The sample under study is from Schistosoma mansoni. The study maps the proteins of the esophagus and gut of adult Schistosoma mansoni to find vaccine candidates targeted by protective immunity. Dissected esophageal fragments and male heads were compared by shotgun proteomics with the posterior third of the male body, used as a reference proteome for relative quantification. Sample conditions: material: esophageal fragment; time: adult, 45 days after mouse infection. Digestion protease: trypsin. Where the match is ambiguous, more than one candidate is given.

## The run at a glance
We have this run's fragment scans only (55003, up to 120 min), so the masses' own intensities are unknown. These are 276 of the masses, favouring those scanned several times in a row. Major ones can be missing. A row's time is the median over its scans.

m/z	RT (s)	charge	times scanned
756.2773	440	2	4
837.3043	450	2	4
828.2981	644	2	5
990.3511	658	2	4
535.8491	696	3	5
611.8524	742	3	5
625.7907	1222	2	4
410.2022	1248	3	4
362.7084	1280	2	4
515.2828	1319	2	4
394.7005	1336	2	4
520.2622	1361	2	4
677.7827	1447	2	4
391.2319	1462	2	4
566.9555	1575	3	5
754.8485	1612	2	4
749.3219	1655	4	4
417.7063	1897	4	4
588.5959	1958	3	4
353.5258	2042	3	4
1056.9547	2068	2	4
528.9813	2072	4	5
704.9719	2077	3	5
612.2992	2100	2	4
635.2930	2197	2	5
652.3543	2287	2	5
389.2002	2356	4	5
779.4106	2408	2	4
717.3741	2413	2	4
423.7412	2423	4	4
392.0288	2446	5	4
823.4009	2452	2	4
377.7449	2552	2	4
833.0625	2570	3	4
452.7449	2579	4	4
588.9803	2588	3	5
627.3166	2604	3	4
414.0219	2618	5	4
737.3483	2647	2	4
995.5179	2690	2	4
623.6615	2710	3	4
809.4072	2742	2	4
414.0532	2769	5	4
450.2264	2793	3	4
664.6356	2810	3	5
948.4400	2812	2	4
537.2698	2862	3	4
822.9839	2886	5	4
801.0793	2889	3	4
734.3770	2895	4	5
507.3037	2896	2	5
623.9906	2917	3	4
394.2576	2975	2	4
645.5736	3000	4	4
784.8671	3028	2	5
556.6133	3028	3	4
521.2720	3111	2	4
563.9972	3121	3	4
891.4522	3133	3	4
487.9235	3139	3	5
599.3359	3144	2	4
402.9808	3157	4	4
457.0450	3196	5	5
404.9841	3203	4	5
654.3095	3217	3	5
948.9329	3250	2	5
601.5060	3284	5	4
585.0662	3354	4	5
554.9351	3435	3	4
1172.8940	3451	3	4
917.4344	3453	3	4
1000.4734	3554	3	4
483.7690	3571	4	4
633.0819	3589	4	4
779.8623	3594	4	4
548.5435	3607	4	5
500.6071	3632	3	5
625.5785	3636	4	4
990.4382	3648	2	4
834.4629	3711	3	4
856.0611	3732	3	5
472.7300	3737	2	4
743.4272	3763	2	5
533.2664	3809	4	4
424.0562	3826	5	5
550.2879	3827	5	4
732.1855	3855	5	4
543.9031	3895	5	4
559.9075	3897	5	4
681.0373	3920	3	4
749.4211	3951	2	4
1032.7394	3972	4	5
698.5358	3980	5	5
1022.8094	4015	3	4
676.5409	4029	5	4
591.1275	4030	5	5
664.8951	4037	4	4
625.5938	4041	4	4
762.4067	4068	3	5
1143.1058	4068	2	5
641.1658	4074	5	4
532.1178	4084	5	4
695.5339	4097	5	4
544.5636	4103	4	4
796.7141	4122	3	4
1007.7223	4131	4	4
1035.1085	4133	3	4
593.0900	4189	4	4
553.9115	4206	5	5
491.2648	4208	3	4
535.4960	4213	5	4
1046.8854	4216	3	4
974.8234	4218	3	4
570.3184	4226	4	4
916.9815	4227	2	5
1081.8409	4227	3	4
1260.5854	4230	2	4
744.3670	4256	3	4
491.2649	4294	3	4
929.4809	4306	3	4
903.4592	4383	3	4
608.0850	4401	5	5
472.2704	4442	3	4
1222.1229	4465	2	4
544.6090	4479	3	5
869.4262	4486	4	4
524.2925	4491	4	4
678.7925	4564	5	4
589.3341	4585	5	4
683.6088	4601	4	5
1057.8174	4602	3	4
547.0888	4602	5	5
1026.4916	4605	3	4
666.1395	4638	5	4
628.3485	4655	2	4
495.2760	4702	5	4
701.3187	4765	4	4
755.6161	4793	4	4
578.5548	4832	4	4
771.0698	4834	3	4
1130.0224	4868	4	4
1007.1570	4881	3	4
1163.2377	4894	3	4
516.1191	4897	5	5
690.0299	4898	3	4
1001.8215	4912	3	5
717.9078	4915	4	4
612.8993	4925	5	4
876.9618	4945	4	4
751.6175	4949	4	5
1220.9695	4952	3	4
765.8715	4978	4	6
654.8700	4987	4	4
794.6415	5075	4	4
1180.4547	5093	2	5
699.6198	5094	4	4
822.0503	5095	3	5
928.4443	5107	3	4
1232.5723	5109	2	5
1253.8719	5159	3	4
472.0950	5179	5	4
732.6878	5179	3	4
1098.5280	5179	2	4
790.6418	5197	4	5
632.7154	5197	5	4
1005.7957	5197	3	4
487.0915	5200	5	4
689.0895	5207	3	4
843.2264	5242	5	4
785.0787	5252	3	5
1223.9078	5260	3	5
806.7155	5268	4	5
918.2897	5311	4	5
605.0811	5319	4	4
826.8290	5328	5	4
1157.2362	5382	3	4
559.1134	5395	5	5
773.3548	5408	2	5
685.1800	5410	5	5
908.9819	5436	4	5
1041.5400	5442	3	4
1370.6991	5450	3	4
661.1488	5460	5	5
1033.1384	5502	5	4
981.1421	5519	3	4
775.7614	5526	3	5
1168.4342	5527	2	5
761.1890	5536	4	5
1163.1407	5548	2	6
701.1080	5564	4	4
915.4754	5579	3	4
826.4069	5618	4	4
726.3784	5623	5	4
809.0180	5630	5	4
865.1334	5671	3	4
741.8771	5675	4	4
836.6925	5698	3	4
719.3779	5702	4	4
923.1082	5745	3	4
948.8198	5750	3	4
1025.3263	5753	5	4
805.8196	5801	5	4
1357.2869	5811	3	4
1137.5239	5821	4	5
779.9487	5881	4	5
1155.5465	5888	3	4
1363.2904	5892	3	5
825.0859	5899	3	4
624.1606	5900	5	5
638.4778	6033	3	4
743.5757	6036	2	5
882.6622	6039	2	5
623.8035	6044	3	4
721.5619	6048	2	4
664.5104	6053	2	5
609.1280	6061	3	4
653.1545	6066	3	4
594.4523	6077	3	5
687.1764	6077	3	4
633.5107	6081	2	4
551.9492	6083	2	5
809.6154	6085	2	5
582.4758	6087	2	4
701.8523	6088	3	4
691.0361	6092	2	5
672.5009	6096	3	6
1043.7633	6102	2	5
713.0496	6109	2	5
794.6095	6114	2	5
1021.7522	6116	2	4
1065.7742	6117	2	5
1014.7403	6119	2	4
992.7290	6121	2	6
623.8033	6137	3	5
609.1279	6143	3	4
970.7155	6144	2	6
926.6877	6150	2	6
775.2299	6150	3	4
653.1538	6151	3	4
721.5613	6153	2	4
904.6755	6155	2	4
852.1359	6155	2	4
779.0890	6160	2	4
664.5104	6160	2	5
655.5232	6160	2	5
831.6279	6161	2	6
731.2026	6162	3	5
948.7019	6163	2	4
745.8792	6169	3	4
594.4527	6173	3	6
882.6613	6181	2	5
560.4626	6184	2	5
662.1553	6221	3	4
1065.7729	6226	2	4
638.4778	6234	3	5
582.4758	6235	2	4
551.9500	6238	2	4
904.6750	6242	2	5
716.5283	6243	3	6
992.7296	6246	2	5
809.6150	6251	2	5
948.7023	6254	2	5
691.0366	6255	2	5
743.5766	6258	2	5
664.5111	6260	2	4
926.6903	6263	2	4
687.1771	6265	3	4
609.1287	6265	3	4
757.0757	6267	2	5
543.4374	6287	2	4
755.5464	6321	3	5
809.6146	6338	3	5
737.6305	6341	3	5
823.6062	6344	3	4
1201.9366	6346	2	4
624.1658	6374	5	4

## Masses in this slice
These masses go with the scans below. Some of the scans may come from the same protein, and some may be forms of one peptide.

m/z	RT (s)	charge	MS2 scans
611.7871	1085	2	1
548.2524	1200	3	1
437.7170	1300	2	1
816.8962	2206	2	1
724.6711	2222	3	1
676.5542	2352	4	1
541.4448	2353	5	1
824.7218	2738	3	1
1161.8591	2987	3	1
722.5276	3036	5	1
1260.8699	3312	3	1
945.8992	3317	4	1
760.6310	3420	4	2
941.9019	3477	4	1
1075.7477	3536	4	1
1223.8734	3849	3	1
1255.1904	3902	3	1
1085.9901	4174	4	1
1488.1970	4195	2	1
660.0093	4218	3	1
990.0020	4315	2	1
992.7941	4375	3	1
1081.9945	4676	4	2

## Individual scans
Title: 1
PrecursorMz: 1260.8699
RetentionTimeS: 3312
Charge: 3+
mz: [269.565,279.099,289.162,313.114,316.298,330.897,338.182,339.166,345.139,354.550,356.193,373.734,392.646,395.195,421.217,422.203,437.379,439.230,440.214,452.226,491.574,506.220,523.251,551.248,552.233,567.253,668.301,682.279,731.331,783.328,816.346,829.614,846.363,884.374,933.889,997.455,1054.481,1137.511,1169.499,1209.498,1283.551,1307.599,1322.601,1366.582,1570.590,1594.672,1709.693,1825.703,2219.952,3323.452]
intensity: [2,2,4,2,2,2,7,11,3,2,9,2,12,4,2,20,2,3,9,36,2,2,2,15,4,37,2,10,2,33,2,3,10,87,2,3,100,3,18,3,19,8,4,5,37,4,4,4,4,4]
Ranked matches:
1. QINTEYDESFLSHTNIDDNNM(ox)NDGITTDDYNR (high, 90%)
Assignments: 279.099: YD internal; 289.162: y2; 338.182: b3-H2O; 339.166: b3-NH3; 345.139: NTE internal; 356.193: b3; 439.230: b4-H2O; 440.214: b4-NH3; 452.226: y3; 567.253: y4; 682.279: y5; 731.331: b6-H2O; 783.328: y6; 846.363: b7-H2O; 884.374: y7; 997.455: y8; 1054.481: y9; 1169.499: y10; 1209.498: b10-H2O; 1283.551: y11; 1322.601: b11-H2O; 1366.582: y12-CH4SO; 1594.672: y14-CH4SO; 1709.693: y15-CH4SO; 2219.952: b19-NH3

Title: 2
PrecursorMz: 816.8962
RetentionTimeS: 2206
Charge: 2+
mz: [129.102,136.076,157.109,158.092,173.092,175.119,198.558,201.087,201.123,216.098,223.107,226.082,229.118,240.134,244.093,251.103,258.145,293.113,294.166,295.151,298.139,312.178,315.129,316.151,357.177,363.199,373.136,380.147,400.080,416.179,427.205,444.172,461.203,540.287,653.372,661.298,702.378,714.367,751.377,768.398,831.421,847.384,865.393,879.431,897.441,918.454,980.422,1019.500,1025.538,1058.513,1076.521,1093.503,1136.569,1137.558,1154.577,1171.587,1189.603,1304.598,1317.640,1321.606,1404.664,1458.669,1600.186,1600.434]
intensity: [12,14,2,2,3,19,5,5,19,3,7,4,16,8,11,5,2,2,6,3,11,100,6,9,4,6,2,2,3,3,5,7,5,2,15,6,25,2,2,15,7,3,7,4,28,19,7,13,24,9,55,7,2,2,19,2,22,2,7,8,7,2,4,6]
Ranked matches:
1. DLSYEKEDIIDHR (very high, 99%)
Assignments: 136.076: immonium Y; 157.109: y1-H2O; 158.092: y1-NH3; 175.119: y1; 201.123: a2; 223.107: SY-CO internal; 229.118: b2; 240.134: EK-H2O internal; 251.103: SY internal; 258.145: EK internal; 293.113: YE internal; 294.166: y2-H2O; 295.151: y2-NH3; 298.139: b3-H2O; 312.178: y2; 316.151: b3; 380.147: SYE internal; 427.205: y3; 461.203: b4-H2O; 540.287: y4; 653.372: y5; 751.377: y6-NH3; 768.398: y6; 847.384: b7-H2O; 865.393: b7; 879.431: y7-H2O; 897.441: y7; 980.422: b8; 1025.538: y8; 1093.503: b9; 1136.569: y9-H2O; 1137.558: y9-NH3; 1154.577: y9; 1304.598: b11-NH3; 1317.640: y10; 1321.606: b11; 1404.664: y11; 1458.669: b12

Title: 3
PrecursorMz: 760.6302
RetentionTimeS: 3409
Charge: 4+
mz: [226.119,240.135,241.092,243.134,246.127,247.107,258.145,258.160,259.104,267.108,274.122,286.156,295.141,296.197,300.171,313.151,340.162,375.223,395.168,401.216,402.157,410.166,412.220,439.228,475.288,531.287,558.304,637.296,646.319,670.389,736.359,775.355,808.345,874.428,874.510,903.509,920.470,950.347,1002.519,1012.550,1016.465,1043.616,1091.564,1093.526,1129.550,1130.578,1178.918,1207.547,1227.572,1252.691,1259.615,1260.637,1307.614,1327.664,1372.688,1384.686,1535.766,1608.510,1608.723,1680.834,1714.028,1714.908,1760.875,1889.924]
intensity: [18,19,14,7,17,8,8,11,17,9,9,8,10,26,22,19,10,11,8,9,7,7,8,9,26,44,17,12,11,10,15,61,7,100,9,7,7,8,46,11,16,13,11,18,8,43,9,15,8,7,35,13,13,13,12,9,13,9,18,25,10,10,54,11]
Ranked matches:
1. SVGNSVVIEQHEPQYLEQKVEDELNR (high, 90%)
Assignments: 226.119: b3-H2O; 241.092: GNS-H2O internal; 243.134: IE internal; 259.104: GNS internal; 267.108: HE internal; 340.162: b4-H2O; 395.168: EQH internal; 531.287: y4; 646.319: y5; 775.355: y6; 874.428: y7; 1002.519: y8; 1130.578: y9; 1259.615: y10; 1372.688: y11; 1535.766: y12; 1760.875: y14; 1889.924: y15

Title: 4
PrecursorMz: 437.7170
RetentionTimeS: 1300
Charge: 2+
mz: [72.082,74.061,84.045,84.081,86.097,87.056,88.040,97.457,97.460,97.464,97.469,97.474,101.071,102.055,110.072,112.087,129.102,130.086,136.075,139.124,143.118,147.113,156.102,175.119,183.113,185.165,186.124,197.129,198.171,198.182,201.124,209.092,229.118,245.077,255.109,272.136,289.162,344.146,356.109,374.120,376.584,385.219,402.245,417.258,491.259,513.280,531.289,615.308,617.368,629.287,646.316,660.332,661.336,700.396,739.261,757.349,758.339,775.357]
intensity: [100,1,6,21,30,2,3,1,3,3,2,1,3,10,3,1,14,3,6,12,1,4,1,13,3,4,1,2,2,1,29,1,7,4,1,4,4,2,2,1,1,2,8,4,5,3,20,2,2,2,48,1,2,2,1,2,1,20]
Relative to scan 3, this peptide measures about 2165.07 Da lighter. Shared peaks include scan 3's y4, y5 and y6.
Ranked matches:
1. VEDELNR (very high, 99%)
Assignments: 72.082: immonium V; 84.045: immonium E-H2O; 86.097: immonium L/I; 87.056: immonium N; 88.040: immonium D; 102.055: immonium E; 112.087: immonium R-NH3; 175.119: y1; 201.124: a2; 229.118: b2; 245.077: ED internal; 272.136: y2-NH3; 289.162: y2; 344.146: b3; 356.109: EDE-H2O internal; 374.120: EDE internal; 385.219: y3-NH3; 402.245: y3; 513.280: y4-H2O; 531.289: y4; 629.287: y5-NH3; 646.316: y5; 757.349: y6-H2O; 758.339: y6-NH3; 775.357: y6

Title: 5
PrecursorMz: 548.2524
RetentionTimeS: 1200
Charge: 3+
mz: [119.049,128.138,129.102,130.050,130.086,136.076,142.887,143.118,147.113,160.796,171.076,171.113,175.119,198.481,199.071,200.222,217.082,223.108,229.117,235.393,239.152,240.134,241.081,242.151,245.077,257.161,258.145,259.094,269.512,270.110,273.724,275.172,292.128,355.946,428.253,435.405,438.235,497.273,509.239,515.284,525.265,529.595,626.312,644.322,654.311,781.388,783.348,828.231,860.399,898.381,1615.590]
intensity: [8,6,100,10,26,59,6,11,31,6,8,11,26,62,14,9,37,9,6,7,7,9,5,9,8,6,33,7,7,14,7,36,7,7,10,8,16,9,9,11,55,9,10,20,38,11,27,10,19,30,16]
Ranked matches:
1. KVEASETDEESYQK (very high, 99%)
Assignments: 129.102: y1-H2O; 130.086: y1-NH3; 136.076: immonium Y; 147.113: y1; 199.071: SE-H2O internal; 217.082: SE internal; 229.117: VE internal; 241.081: EE-H2O internal; 245.077: DE internal; 257.161: y2-H2O; 258.145: b5^2+; 259.094: EE internal; 275.172: y2; 292.128: YQ internal; 428.253: b4; 438.235: y3; 497.273: b5-H2O; 515.284: b5; 525.265: y4; 626.312: b6-H2O; 644.322: b6; 654.311: y5; 783.348: y6; 860.399: b8; 898.381: y7

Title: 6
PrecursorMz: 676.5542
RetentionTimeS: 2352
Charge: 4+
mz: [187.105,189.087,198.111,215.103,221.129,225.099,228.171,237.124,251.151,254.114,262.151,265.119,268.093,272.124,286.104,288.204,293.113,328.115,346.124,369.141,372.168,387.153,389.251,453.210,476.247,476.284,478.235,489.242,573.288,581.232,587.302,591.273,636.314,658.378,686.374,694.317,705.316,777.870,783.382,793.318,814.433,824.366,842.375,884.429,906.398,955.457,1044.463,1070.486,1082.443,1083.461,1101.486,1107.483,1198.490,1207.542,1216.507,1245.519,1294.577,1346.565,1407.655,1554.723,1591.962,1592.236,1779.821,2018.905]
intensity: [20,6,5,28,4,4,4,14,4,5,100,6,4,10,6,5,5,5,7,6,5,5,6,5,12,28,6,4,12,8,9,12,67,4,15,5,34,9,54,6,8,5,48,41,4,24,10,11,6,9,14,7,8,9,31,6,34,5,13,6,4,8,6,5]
Ranked matches:
1. VDSTTYEESHFISHDIHNDVDSR (very high, 99%)
Assignments: 187.105: a2; 189.087: ST internal; 215.103: b2; 225.099: SH internal; 237.124: TY-CO internal; 251.151: IH internal; 262.151: y2; 265.119: TY internal; 293.113: YE internal; 328.115: EES-H2O internal; 346.124: EES internal; 372.168: SHF internal; 453.210: ISHD internal; 476.247: y4; 478.235: y8^2+; 591.273: y5; 705.316: y6; 777.870: y13^2+; 824.366: y7-H2O; 842.375: y7; 955.457: y8; 1070.486: y9; 1207.542: y10; 1294.577: y11; 1407.655: y12; 1554.723: y13; 2018.905: y17-H2O

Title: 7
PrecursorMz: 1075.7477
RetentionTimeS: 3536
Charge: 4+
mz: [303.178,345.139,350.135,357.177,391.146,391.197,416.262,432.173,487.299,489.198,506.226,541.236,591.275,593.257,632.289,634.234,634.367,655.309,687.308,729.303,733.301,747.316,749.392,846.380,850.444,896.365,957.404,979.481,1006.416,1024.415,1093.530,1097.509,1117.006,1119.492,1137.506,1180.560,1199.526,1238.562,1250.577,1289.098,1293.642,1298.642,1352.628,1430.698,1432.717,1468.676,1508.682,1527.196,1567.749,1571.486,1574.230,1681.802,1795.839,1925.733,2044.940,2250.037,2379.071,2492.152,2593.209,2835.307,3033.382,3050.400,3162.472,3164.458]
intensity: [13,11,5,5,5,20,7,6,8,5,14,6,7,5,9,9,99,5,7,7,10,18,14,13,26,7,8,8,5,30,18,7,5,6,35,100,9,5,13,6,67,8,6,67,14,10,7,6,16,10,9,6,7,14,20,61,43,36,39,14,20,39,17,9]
Ranked matches:
1. YQVDSSTDQIINTNQTLEGFSYNNHHLSNETDFAIQR (very high, 99%)
Assignments: 303.178: y2; 345.139: TDQ internal; 357.177: DQI internal; 391.146: DSST internal; 391.197: b3; 416.262: y3; 432.173: STDQ internal; 487.299: y4; 489.198: b4-NH3; 506.226: b4; 593.257: b5; 634.367: y5; 749.392: y6; 850.444: y7; 896.365: b8; 979.481: y8; 1006.416: b9-H2O; 1024.415: b9; 1093.530: y9; 1117.006: y19-NH3^2+; 1119.492: b10-H2O; 1137.506: b10; 1180.560: y10; 1250.577: b11; 1293.642: y11; 1352.628: y23-NH3^2+; 1430.698: y12; 1468.676: y25^2+; 1567.749: y13; 1681.802: y14; 1795.839: y15; 2250.037: y19; 2379.071: y20; 2492.152: y21; 2593.209: y22; 2835.307: y24; 3033.382: y26-NH3; 3050.400: y26

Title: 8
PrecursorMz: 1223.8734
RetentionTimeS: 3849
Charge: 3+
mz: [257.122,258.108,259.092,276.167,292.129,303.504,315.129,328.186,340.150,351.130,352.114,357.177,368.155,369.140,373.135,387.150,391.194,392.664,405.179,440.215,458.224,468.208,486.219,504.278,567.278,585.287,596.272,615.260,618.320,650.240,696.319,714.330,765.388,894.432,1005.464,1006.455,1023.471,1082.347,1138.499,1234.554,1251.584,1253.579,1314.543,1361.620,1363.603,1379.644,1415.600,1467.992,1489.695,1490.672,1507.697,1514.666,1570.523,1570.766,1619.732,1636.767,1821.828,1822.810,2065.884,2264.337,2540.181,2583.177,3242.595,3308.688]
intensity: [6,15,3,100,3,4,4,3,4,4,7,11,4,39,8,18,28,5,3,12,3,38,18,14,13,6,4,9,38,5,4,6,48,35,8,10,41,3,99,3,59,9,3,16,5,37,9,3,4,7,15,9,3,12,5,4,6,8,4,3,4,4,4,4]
Ranked matches:
1. EQQ(deam)VVELNEENYQDEGEQQQLDEEFNLDTR (low, 50%)
2. EQ(deam)QVVELNEENYQDEGEQQQLDEEFNLDTR (low, 45%)
Assignments for the leading candidate: 257.122: QQ internal; 258.108: b2; 259.092: EE internal; 276.167: y2; 292.129: YQ internal; 315.129: GEQ internal; 328.186: Q(deam)VV internal; 357.177: QQ(deam)V internal; 369.140: b3-H2O; 373.135: NEE internal; 387.150: b3; 391.194: y3; 458.224: a4; 468.208: b4-H2O; 486.219: b4; 504.278: y4; 567.278: b5-H2O; 585.287: b5; 618.320: y5; 696.319: b6-H2O; 714.330: b6; 765.388: y6; 894.432: y7; 1005.464: y8-H2O; 1006.455: y8-NH3; 1023.471: y8; 1138.499: y9; 1234.554: y10-NH3; 1251.584: y10; 1361.620: y11-H2O; 1379.644: y11; 1489.695: y12-H2O; 1490.672: y12-NH3; 1507.697: y12; 1821.828: y15; 2065.884: y17

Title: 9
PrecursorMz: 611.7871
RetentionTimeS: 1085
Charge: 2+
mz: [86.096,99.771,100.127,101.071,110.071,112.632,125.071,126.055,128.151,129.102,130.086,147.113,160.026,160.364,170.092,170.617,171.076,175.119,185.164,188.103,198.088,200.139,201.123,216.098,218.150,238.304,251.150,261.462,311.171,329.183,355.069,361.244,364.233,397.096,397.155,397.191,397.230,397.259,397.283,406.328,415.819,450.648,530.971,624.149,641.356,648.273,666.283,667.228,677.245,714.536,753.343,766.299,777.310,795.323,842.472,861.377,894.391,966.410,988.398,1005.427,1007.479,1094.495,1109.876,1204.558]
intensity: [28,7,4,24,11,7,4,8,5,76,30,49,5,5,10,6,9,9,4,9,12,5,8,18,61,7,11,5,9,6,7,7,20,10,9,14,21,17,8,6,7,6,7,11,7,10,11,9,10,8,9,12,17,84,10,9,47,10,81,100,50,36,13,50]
Ranked matches:
1. QSLVESSHDAK with a sodium ion in place of a proton (+21.982 Da); the site is not settled (high, 90%)
Assignments: 86.096: immonium L/I; 101.071: a1; 110.071: immonium H; 129.102: y1-H2O; 130.086: y1-NH3; 147.113: y1; 188.103: a2; 198.088: b2-H2O; 200.139: y2-H2O; 201.123: y2-NH3; 216.098: b2; 218.150: y2; 311.171: b3-H2O; 329.183: b3; 648.273: y6-H2O; 666.283: y6; 777.310: y7-H2O; 795.323: y7; 894.391: y8; 988.398: b9-NH3; 1005.427: b9; 1007.479: y9; 1094.495: y10

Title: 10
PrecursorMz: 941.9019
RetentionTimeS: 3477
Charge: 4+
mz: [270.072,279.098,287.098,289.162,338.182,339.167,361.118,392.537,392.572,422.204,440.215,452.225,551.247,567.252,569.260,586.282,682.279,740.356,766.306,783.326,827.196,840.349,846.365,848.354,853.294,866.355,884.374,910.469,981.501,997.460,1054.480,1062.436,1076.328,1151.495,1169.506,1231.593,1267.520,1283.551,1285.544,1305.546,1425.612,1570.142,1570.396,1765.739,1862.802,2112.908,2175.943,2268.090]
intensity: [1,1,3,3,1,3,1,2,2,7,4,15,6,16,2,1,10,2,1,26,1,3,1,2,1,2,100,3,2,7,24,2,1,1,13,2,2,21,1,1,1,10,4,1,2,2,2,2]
Compared with scan 1, this peptide measures about 16.01 Da lighter. Shared peaks include that scan's y4, y5, y6, y7, y8, y9, y10 and y11.
Ranked matches:
1. QINTEYDESFLSHTNIDDNNMNDGITTDDYNR (high, 90%)
Assignments: 279.098: YD internal; 287.098: NDG internal; 289.162: y2; 338.182: b3-H2O; 339.167: b3-NH3; 361.118: MND internal; 440.215: b4-NH3; 452.225: y3; 567.252: y4; 569.260: b5-NH3; 586.282: b5; 682.279: y5; 766.306: y6-NH3; 783.326: y6; 846.365: b7-H2O; 884.374: y7; 997.460: y8; 1054.480: y9; 1062.436: b9-H2O; 1151.495: y10-H2O; 1169.506: y10; 1283.551: y11

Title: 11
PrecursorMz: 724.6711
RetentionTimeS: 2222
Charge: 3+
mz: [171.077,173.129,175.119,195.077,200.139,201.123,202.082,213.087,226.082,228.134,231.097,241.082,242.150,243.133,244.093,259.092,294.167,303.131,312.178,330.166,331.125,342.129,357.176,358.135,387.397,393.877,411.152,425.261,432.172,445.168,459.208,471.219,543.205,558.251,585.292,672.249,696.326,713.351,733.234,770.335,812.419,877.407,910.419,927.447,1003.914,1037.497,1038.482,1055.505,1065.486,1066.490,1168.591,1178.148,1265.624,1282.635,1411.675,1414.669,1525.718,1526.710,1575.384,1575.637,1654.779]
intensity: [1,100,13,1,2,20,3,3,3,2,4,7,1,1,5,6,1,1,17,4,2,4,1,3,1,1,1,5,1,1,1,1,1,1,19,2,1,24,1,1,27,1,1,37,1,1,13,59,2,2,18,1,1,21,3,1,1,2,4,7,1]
Ranked matches:
1. SIEETSNENIQDVQC(cam)IHR (very high, 99%)
Assignments: 173.129: a2; 175.119: y1; 200.139: NI-CO internal; 201.123: b2; 202.082: SN internal; 213.087: ET-H2O internal; 226.082: NE-H2O internal; 228.134: NI internal; 231.097: ET internal; 241.082: EE-H2O internal; 242.150: IQ internal; 243.133: IE internal; 244.093: NE internal; 259.092: EE internal; 294.167: y2-H2O; 303.131: TSN internal; 312.178: y2; 330.166: b3; 331.125: SNE internal; 357.176: y5^2+; 358.135: NEN internal; 425.261: y3; 432.172: ETSN internal; 445.168: SNEN internal; 459.208: b4; 471.219: NENI internal; 585.292: y4; 696.326: y5-NH3; 713.351: y5; 812.419: y6; 910.419: y7-NH3; 927.447: y7; 1037.497: y8-H2O; 1038.482: y8-NH3; 1055.505: y8; 1168.591: y9; 1282.635: y10; 1411.675: y11; 1525.718: y12; 1526.710: y12 13C

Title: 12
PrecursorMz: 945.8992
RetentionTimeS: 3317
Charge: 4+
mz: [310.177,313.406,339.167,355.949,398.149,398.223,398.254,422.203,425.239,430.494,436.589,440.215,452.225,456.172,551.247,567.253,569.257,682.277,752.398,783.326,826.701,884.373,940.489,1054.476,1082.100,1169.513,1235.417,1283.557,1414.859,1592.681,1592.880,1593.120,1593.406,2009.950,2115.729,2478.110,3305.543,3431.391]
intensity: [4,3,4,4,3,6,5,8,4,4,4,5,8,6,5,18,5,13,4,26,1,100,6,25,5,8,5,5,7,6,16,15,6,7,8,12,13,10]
Same neutral mass as scan 1, in a different charge state and at about the same time. Shared peaks include that scan's y3, y4, y5, y6, y7, y9, y10 and y11.
Ranked matches:
1. QINTEYDESFLSHTNIDDNNM(ox)NDGITTDDYNR (high, 90%)
Assignments: 339.167: b3-NH3; 440.215: b4-NH3; 452.225: y3; 567.253: y4; 569.257: b5-NH3; 682.277: y5; 783.326: y6; 884.373: y7; 1054.476: y9; 1169.513: y10; 1283.557: y11

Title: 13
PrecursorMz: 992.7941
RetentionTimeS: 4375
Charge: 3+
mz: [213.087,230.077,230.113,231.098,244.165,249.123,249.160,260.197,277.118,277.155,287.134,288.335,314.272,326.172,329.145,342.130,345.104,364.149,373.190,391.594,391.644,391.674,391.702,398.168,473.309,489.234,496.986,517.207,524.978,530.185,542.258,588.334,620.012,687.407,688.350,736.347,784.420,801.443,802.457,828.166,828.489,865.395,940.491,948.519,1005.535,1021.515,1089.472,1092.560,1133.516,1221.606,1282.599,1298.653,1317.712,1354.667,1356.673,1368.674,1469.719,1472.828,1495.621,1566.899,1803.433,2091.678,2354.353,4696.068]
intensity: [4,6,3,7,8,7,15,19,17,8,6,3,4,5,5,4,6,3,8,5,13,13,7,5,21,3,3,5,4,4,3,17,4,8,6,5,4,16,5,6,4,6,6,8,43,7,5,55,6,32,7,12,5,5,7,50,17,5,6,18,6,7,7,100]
Ranked matches:
1. YLTETQETGQNDDIFESGFNVN(deam)NVLK (very high, 98%)
Assignments: 213.087: TE-H2O internal; 230.077: ND internal; 230.113: TQ internal; 231.098: TE internal; 249.123: FE-CO internal; 249.160: a2; 260.197: y2; 277.118: FE internal; 277.155: b2; 287.134: TGQ internal; 329.145: NVN(deam) internal; 345.104: NDD internal; 364.149: FES internal; 473.309: y4; 489.234: b4-H2O; 588.334: y5; 687.407: y6; 736.347: b6; 784.420: y7-NH3; 801.443: y7; 865.395: b7; 948.519: y8; 1005.535: y9; 1092.560: y10; 1133.516: b10-H2O; 1221.606: y11; 1368.674: y12; 1495.621: b13

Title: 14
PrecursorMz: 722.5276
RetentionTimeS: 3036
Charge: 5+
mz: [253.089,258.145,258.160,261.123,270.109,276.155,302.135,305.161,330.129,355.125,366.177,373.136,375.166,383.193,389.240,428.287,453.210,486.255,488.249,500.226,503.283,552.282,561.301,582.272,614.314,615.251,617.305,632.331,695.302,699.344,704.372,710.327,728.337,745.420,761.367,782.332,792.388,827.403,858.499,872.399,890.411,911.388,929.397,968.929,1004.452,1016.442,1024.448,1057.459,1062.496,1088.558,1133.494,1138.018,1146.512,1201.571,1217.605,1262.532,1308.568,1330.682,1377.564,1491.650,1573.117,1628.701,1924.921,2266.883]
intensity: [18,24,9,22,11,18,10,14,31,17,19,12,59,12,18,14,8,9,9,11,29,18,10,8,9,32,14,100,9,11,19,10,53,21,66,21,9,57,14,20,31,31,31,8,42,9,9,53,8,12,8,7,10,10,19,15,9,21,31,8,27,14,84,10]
Ranked matches:
1. DDVIDHSFQPYNIQTHAHLDEENEEENLEK (very high, 99%)
Assignments: 258.145: y2-H2O; 261.123: PY internal; 276.155: y2; 302.135: a3; 330.129: b3; 355.125: EEN-H2O internal; 366.177: IDH internal; 373.136: EEN internal; 375.166: PYN internal; 389.240: y3; 453.210: IDHS internal; 486.255: y4-NH3; 488.249: PYNI internal; 500.226: HSFQ internal; 503.283: y4; 614.314: y5-H2O; 632.331: y5; 695.302: b6; 761.367: y6; 782.332: b7; 872.399: y7-H2O; 890.411: y7; 911.388: b8-H2O; 929.397: b8; 968.929: y16^2+; 1004.452: y8; 1024.448: y17-NH3^2+; 1057.459: b9; 1133.494: y9; 1138.018: y19-NH3^2+; 1146.512: y19^2+; 1262.532: y10; 1377.564: y11
Likely also present: LQNEVDHLEDDLLAEKER (3+), giving 561.301: y4; 745.420: y6; 858.499: y7; 1088.558: y9; 1217.605: y10; 1308.568: b11; 1330.682: y11; 1924.921: y16

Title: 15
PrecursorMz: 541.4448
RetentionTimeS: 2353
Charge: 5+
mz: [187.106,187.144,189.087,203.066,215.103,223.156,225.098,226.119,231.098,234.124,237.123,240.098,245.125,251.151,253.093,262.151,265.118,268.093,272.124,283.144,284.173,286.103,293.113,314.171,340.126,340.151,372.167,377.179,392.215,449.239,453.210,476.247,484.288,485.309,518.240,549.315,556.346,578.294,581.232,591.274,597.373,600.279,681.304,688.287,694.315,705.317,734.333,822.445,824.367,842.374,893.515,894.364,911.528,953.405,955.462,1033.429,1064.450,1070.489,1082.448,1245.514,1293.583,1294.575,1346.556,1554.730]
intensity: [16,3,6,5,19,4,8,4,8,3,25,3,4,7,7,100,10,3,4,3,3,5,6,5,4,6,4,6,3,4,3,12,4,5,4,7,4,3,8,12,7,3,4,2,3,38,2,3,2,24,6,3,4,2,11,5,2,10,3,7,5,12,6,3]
The same neutral mass as scan 6, in a different charge state and at about the same time. The peaks in common include scan 6's y4, y5, y6, y7, y8, y9, y11 and y13.
Ranked matches:
1. VDSTTYEESHFISHDIHNDVDSR (very high, 99%)
Assignments: 187.106: a2; 189.087: ST internal; 203.066: DS internal; 215.103: b2; 223.156: IH-CO internal; 225.098: SH internal; 237.123: TY-CO internal; 245.125: y2-NH3; 251.151: IH internal; 253.093: HD internal; 262.151: y2; 265.118: TY internal; 293.113: YE internal; 340.126: SHD internal; 372.167: SHF internal; 377.179: y3; 453.210: ISHD internal; 476.247: y4; 591.274: y5; 688.287: y6-NH3; 705.317: y6; 824.367: y7-H2O; 842.374: y7; 955.462: y8; 1070.489: y9; 1294.575: y11; 1554.730: y13

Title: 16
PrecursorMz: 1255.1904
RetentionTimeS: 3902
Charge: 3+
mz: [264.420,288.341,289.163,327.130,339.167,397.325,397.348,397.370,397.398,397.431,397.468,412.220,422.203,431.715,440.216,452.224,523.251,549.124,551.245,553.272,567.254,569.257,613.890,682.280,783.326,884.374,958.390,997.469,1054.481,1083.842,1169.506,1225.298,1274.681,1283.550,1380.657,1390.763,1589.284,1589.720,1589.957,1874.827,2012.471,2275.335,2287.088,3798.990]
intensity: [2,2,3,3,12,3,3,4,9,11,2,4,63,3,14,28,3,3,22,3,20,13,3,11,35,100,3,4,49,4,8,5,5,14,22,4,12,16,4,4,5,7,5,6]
Against scan 12, this peptide measures about 17.02 Da lighter. Shared peaks include that scan's y3, y4, y5, y6, y7, y9, y10 and y11.
Ranked matches:
1. (pyro)-QINTEYDESFLSHTNIDDNNM(ox)NDGITTDDYNR (high, 90%)
Assignments: 289.163: y2; 339.167: b3; 412.220: a4; 422.203: b4-H2O; 440.216: b4; 452.224: y3; 551.245: b5-H2O; 567.254: y4; 569.257: b5; 682.280: y5; 783.326: y6; 884.374: y7; 1054.481: y9; 1169.506: y10; 1283.550: y11

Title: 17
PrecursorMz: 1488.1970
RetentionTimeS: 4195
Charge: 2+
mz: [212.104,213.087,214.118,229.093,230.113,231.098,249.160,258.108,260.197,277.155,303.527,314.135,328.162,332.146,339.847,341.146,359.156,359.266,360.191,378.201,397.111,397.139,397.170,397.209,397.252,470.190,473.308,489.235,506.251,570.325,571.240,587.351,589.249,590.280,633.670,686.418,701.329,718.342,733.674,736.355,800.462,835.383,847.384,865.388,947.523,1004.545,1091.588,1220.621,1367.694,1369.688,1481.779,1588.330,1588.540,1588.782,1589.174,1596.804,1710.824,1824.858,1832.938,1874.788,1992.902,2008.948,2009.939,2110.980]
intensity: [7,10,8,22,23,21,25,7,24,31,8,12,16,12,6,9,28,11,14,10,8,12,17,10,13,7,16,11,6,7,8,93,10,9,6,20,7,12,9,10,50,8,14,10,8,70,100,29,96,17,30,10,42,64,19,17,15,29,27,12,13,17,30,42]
Compared with scan 13, the neutral mass is about 0.98 Da lighter. Shared peaks include that scan's b2, b6, b7, y2 and y4. Shifted by that mass: that scan's y5 to 587.351, y6 to 686.418, y7 to 800.462, y8 to 947.523, y9 to 1004.545.
Ranked matches:
1. YLTETQETGQNDDIFESGFNVNNVLK (very high, 99%)
Assignments: 212.104: TQ-H2O internal; 213.087: TE-H2O internal; 214.118: NV internal; 229.093: NN internal; 230.113: TQ internal; 231.098: TE internal; 249.160: a2; 258.108: QE internal; 260.197: y2; 277.155: b2; 314.135: TET-H2O internal; 328.162: NVN internal; 332.146: TET internal; 341.146: ETQ-H2O internal; 359.156: ETQ internal; 359.266: y3; 360.191: b3-H2O; 378.201: b3; 473.308: y4; 489.235: b4-H2O; 570.325: y5-NH3; 587.351: y5; 590.280: b5-H2O; 686.418: y6; 718.342: b6-H2O; 736.355: b6; 800.462: y7; 847.384: b7-H2O; 865.388: b7; 947.523: y8; 1004.545: y9; 1091.588: y10; 1220.621: y11; 1367.694: y12; 1710.824: y15; 1824.858: y16; 1992.902: y18-NH3; 2009.939: y18; 2110.980: y19

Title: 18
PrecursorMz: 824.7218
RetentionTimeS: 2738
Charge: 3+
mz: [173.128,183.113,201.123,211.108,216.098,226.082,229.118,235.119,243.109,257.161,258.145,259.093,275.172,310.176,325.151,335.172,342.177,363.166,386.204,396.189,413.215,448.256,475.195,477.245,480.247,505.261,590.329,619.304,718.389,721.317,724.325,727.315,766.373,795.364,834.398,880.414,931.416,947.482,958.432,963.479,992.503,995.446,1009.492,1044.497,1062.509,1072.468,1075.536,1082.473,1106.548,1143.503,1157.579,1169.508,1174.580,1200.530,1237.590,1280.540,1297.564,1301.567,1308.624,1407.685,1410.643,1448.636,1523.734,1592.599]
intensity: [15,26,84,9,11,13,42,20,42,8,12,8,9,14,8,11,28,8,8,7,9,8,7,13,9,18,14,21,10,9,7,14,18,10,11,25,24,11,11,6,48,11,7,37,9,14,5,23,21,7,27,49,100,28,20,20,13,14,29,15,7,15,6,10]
Ranked matches:
1. EVVEEPHELLQSSN(deam)NFNTEQK (high, 95%)
Assignments: 201.123: a2; 211.108: b2-H2O; 216.098: QS internal; 229.118: b2; 235.119: PH internal; 257.161: y2-H2O; 258.145: y2-NH3; 259.093: EE internal; 275.172: y2; 310.176: b3-H2O; 363.166: FNT internal; 386.204: y3-H2O; 477.245: PHEL internal; 505.261: y4; 590.329: PHELL internal; 619.304: y5; 718.389: PHELLQ internal; 766.373: y6; 880.414: y7; 931.416: b8-H2O; 995.446: y8; 1044.497: b9-H2O; 1062.509: b9; 1082.473: y9; 1157.579: b10-H2O; 1169.508: y10; 1280.540: y11-NH3; 1297.564: y11; 1410.643: y12; 1523.734: y13

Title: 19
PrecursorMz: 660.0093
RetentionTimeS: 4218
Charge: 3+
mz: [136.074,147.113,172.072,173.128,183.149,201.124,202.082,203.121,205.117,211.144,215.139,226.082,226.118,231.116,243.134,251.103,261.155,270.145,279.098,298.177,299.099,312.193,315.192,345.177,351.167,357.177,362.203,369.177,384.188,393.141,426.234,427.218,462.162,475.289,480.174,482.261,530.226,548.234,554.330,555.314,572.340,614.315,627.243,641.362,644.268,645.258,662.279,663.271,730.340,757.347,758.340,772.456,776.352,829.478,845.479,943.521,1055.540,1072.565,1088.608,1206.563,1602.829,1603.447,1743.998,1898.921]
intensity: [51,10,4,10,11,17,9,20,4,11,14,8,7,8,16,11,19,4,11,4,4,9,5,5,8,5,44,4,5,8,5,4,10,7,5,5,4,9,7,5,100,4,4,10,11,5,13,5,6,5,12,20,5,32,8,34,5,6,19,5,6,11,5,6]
Ranked matches:
1. YDNSLSILENGLSPLTNK (very high, 99%)
Assignments: 136.074: immonium Y; 147.113: y1; 172.072: NG internal; 173.128: SL-CO internal; 183.149: PL-CO internal; 201.124: SL internal; 202.082: NS internal; 211.144: PL internal; 215.139: LT internal; 243.134: LE internal; 251.103: a2; 261.155: y2; 279.098: b2; 298.177: LSP internal; 312.193: PLT internal; 345.177: y3-NH3; 357.177: LEN internal; 362.203: y3; 393.141: b3; 426.234: PLTN internal; 462.162: b4-H2O; 475.289: y4; 480.174: b4; 554.330: y5-H2O; 555.314: y5-NH3; 572.340: y5; 641.362: y6-H2O; 662.279: b6-H2O; 772.456: y7; 776.352: b7-NH3; 829.478: y8; 943.521: y9; 1055.540: y10-NH3; 1072.565: y10; 1206.563: b11

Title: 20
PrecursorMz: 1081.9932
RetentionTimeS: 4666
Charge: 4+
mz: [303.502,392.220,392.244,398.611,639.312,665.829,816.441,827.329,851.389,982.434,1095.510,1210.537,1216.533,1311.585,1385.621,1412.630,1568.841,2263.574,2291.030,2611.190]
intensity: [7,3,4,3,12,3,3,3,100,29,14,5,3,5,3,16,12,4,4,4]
Ranked matches:
1. LINYSMDHSQDELSPFHAETDVVANVTTDLMPDFTESR (low, 60%)
Assignments: 639.312: y5; 851.389: y7; 982.434: y8; 1095.510: y9; 1210.537: y10; 1311.585: y11; 1412.630: y12; 2611.190: b23-H2O

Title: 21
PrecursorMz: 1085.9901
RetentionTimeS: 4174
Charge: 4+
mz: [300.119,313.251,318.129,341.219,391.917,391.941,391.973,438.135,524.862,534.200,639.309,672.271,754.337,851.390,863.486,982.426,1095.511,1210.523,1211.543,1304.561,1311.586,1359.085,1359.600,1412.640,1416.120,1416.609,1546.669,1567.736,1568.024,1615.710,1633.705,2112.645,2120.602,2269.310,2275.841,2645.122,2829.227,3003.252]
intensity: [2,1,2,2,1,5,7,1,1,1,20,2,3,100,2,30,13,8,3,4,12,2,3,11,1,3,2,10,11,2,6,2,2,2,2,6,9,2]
Ranked matches:
1. LINYSM(ox)DHSQDELSPFHAETDVVANVTTDLMPDFTESR (low, 40%)
2. LINYSMDHSQDELSPFH(ox)AETDVVANVTTDLMPDFTESR (very low, 15%)
3. LINYSMDHSQDELSP(ox)FHAETDVVANVTTDLMPDFTESR (very low, 5%)
Assignments for the leading candidate: 300.119: TTD-H2O internal; 318.129: TTD internal; 341.219: b3; 639.309: y5; 754.337: y6; 851.390: y7; 982.426: y8; 1095.511: y9; 1210.523: y10; 1311.586: y11; 1412.640: y12

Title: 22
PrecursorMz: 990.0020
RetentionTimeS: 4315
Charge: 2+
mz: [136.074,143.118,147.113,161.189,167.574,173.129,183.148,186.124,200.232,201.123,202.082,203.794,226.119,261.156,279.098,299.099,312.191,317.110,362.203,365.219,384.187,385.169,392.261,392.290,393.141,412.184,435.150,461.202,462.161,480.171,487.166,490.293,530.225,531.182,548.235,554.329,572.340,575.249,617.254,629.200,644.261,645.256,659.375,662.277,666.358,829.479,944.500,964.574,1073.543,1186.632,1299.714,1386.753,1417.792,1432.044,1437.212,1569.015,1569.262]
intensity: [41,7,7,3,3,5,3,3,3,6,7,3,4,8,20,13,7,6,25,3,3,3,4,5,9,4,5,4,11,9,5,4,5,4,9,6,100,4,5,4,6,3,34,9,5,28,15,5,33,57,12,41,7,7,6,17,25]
Against scan 19, this peptide measures about 0.98 Da heavier. Recurring here: scan 19's b2, b3, b4, y1, y2, y3, y5 and y8. Moved by the same mass: that scan's y9 to 944.500, y10 to 1073.543.
Ranked matches:
1. YDNSLSILEN(deam)GLSPLTNK (very high, 99%)
Assignments: 136.074: immonium Y; 147.113: y1; 173.129: SL-CO internal; 201.123: SL internal; 202.082: NS internal; 261.156: y2; 279.098: b2; 299.099: DNS-H2O internal; 312.191: PLT internal; 317.110: DNS internal; 362.203: y3; 393.141: b3; 462.161: b4-H2O; 480.171: b4; 554.329: y5-H2O; 572.340: y5; 575.249: b5-H2O; 659.375: y6; 662.277: b6-H2O; 829.479: y8; 944.500: y9; 1073.543: y10; 1186.632: y11; 1299.714: y12; 1386.753: y13

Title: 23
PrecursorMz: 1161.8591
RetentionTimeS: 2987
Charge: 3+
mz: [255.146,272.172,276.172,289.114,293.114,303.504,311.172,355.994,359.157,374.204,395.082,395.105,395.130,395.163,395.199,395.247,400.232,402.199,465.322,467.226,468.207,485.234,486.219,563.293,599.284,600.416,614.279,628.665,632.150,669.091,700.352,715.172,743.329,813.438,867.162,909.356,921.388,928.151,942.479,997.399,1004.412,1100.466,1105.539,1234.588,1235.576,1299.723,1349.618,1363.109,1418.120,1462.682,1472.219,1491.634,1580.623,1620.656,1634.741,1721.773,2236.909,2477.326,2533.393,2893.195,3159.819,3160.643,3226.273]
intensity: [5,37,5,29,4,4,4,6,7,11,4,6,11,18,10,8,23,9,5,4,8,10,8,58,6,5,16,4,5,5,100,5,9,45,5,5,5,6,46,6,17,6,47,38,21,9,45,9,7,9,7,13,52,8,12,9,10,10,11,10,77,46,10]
Ranked matches:
1. SSNLTEQPDFKEEEESGNLDEC(cam)EIHYQPR picked at isotope +3 (high, 85%)
2. SSNLTEQPDFKEEEESGN(deam)LDEC(cam)EIHYQPR picked at isotope +2 (very low, 5%)
Assignments for the leading candidate: 255.146: y2-NH3; 272.172: y2; 289.114: b3; 359.157: TEQ internal; 374.204: a4; 400.232: y3; 402.199: b4; 485.234: b5-H2O; 486.219: b5-NH3; 563.293: y4; 614.279: b6-H2O; 700.352: y5; 813.438: y6; 942.479: y7

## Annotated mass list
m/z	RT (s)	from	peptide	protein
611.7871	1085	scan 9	QSLVESSHDAK, carrying a sodium ion in place of a proton (+21.982 Da) at an undetermined site	Erythrocyte membrane protein, putative (A0A5K4F7L8)
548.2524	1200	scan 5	KVEASETDEESYQK	Erythrocyte membrane protein, putative (A0A5K4F7L8)
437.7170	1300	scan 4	VEDELNR	Erythrocyte membrane protein, putative (A0A5K4F7L8)
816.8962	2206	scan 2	DLSYEKEDIIDHR	Erythrocyte membrane protein, putative (A0A5K4F7L8)
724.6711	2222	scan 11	SIEETSNENIQDVQC(cam)IHR	Erythrocyte membrane protein, putative (A0A5K4F7L8)
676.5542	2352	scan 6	VDSTTYEESHFISHDIHNDVDSR	Erythrocyte membrane protein, putative (A0A5K4F7L8)
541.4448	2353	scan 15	VDSTTYEESHFISHDIHNDVDSR	Erythrocyte membrane protein, putative (A0A5K4F7L8)
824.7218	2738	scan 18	EVVEEPHELLQSSN(deam)NFNTEQK	Erythrocyte membrane protein, putative (A0A5K4F7L8)
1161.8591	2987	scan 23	SSNLTEQPDFKEEEESGNLDEC(cam)EIHYQPR picked at isotope +3	Erythrocyte membrane protein, putative (A0A5K4F7L8)
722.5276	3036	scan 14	DDVIDHSFQPYNIQTHAHLDEENEEENLEK	Erythrocyte membrane protein, putative (A0A5K4F7L8)
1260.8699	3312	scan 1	QINTEYDESFLSHTNIDDNNM(ox)NDGITTDDYNR	Erythrocyte membrane protein, putative (A0A5K4F7L8)
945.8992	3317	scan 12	QINTEYDESFLSHTNIDDNNM(ox)NDGITTDDYNR	Erythrocyte membrane protein, putative (A0A5K4F7L8)
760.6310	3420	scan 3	SVGNSVVIEQHEPQYLEQKVEDELNR	Erythrocyte membrane protein, putative (A0A5K4F7L8)
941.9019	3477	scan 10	QINTEYDESFLSHTNIDDNNMNDGITTDDYNR	Erythrocyte membrane protein, putative (A0A5K4F7L8)
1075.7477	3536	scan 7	YQVDSSTDQIINTNQTLEGFSYNNHHLSNETDFAIQR	Erythrocyte membrane protein, putative (A0A5K4F7L8)
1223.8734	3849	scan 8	EQQ(deam)VVELNEENYQDEGEQQQLDEEFNLDTR (site uncertain)	Erythrocyte membrane protein, putative (A0A5K4F7L8)
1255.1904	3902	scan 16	(pyro)-QINTEYDESFLSHTNIDDNNM(ox)NDGITTDDYNR	Erythrocyte membrane protein, putative (A0A5K4F7L8)
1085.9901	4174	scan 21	LINYSM(ox)DHSQDELSPFHAETDVVANVTTDLMPDFTESR (only a guess)	Erythrocyte membrane protein, putative (A0A5K4F7L8), if the peptide is right
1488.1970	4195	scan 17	YLTETQETGQNDDIFESGFNVNNVLK	Erythrocyte membrane protein, putative (A0A5K4F7L8)
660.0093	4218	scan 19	YDNSLSILENGLSPLTNK	Erythrocyte membrane protein, putative (A0A5K4F7L8)
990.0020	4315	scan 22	YDNSLSILEN(deam)GLSPLTNK	Erythrocyte membrane protein, putative (A0A5K4F7L8)
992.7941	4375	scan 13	YLTETQETGQNDDIFESGFNVN(deam)NVLK	Erythrocyte membrane protein, putative (A0A5K4F7L8)
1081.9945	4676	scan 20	LINYSMDHSQDELSPFHAETDVVANVTTDLMPDFTESR (uncertain)	Erythrocyte membrane protein, putative (A0A5K4F7L8), if the peptide is right

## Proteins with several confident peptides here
- Scans 1, 2, 3, 4, 5, 6, 7, 8, 9, 10, 11, 12, 13, 14, 15, 16, 17, 18, 19, 22 and 23: 15 peptides of Erythrocyte membrane protein, putative (A0A5K4F7L8). These scans cover residues 917-942, 968-1065, 1166-1212, 1238-1258, 1387-1416, 1488-1519 and 1573-1646 of its 2266 residues. Scans 20 and 21 may belong here too.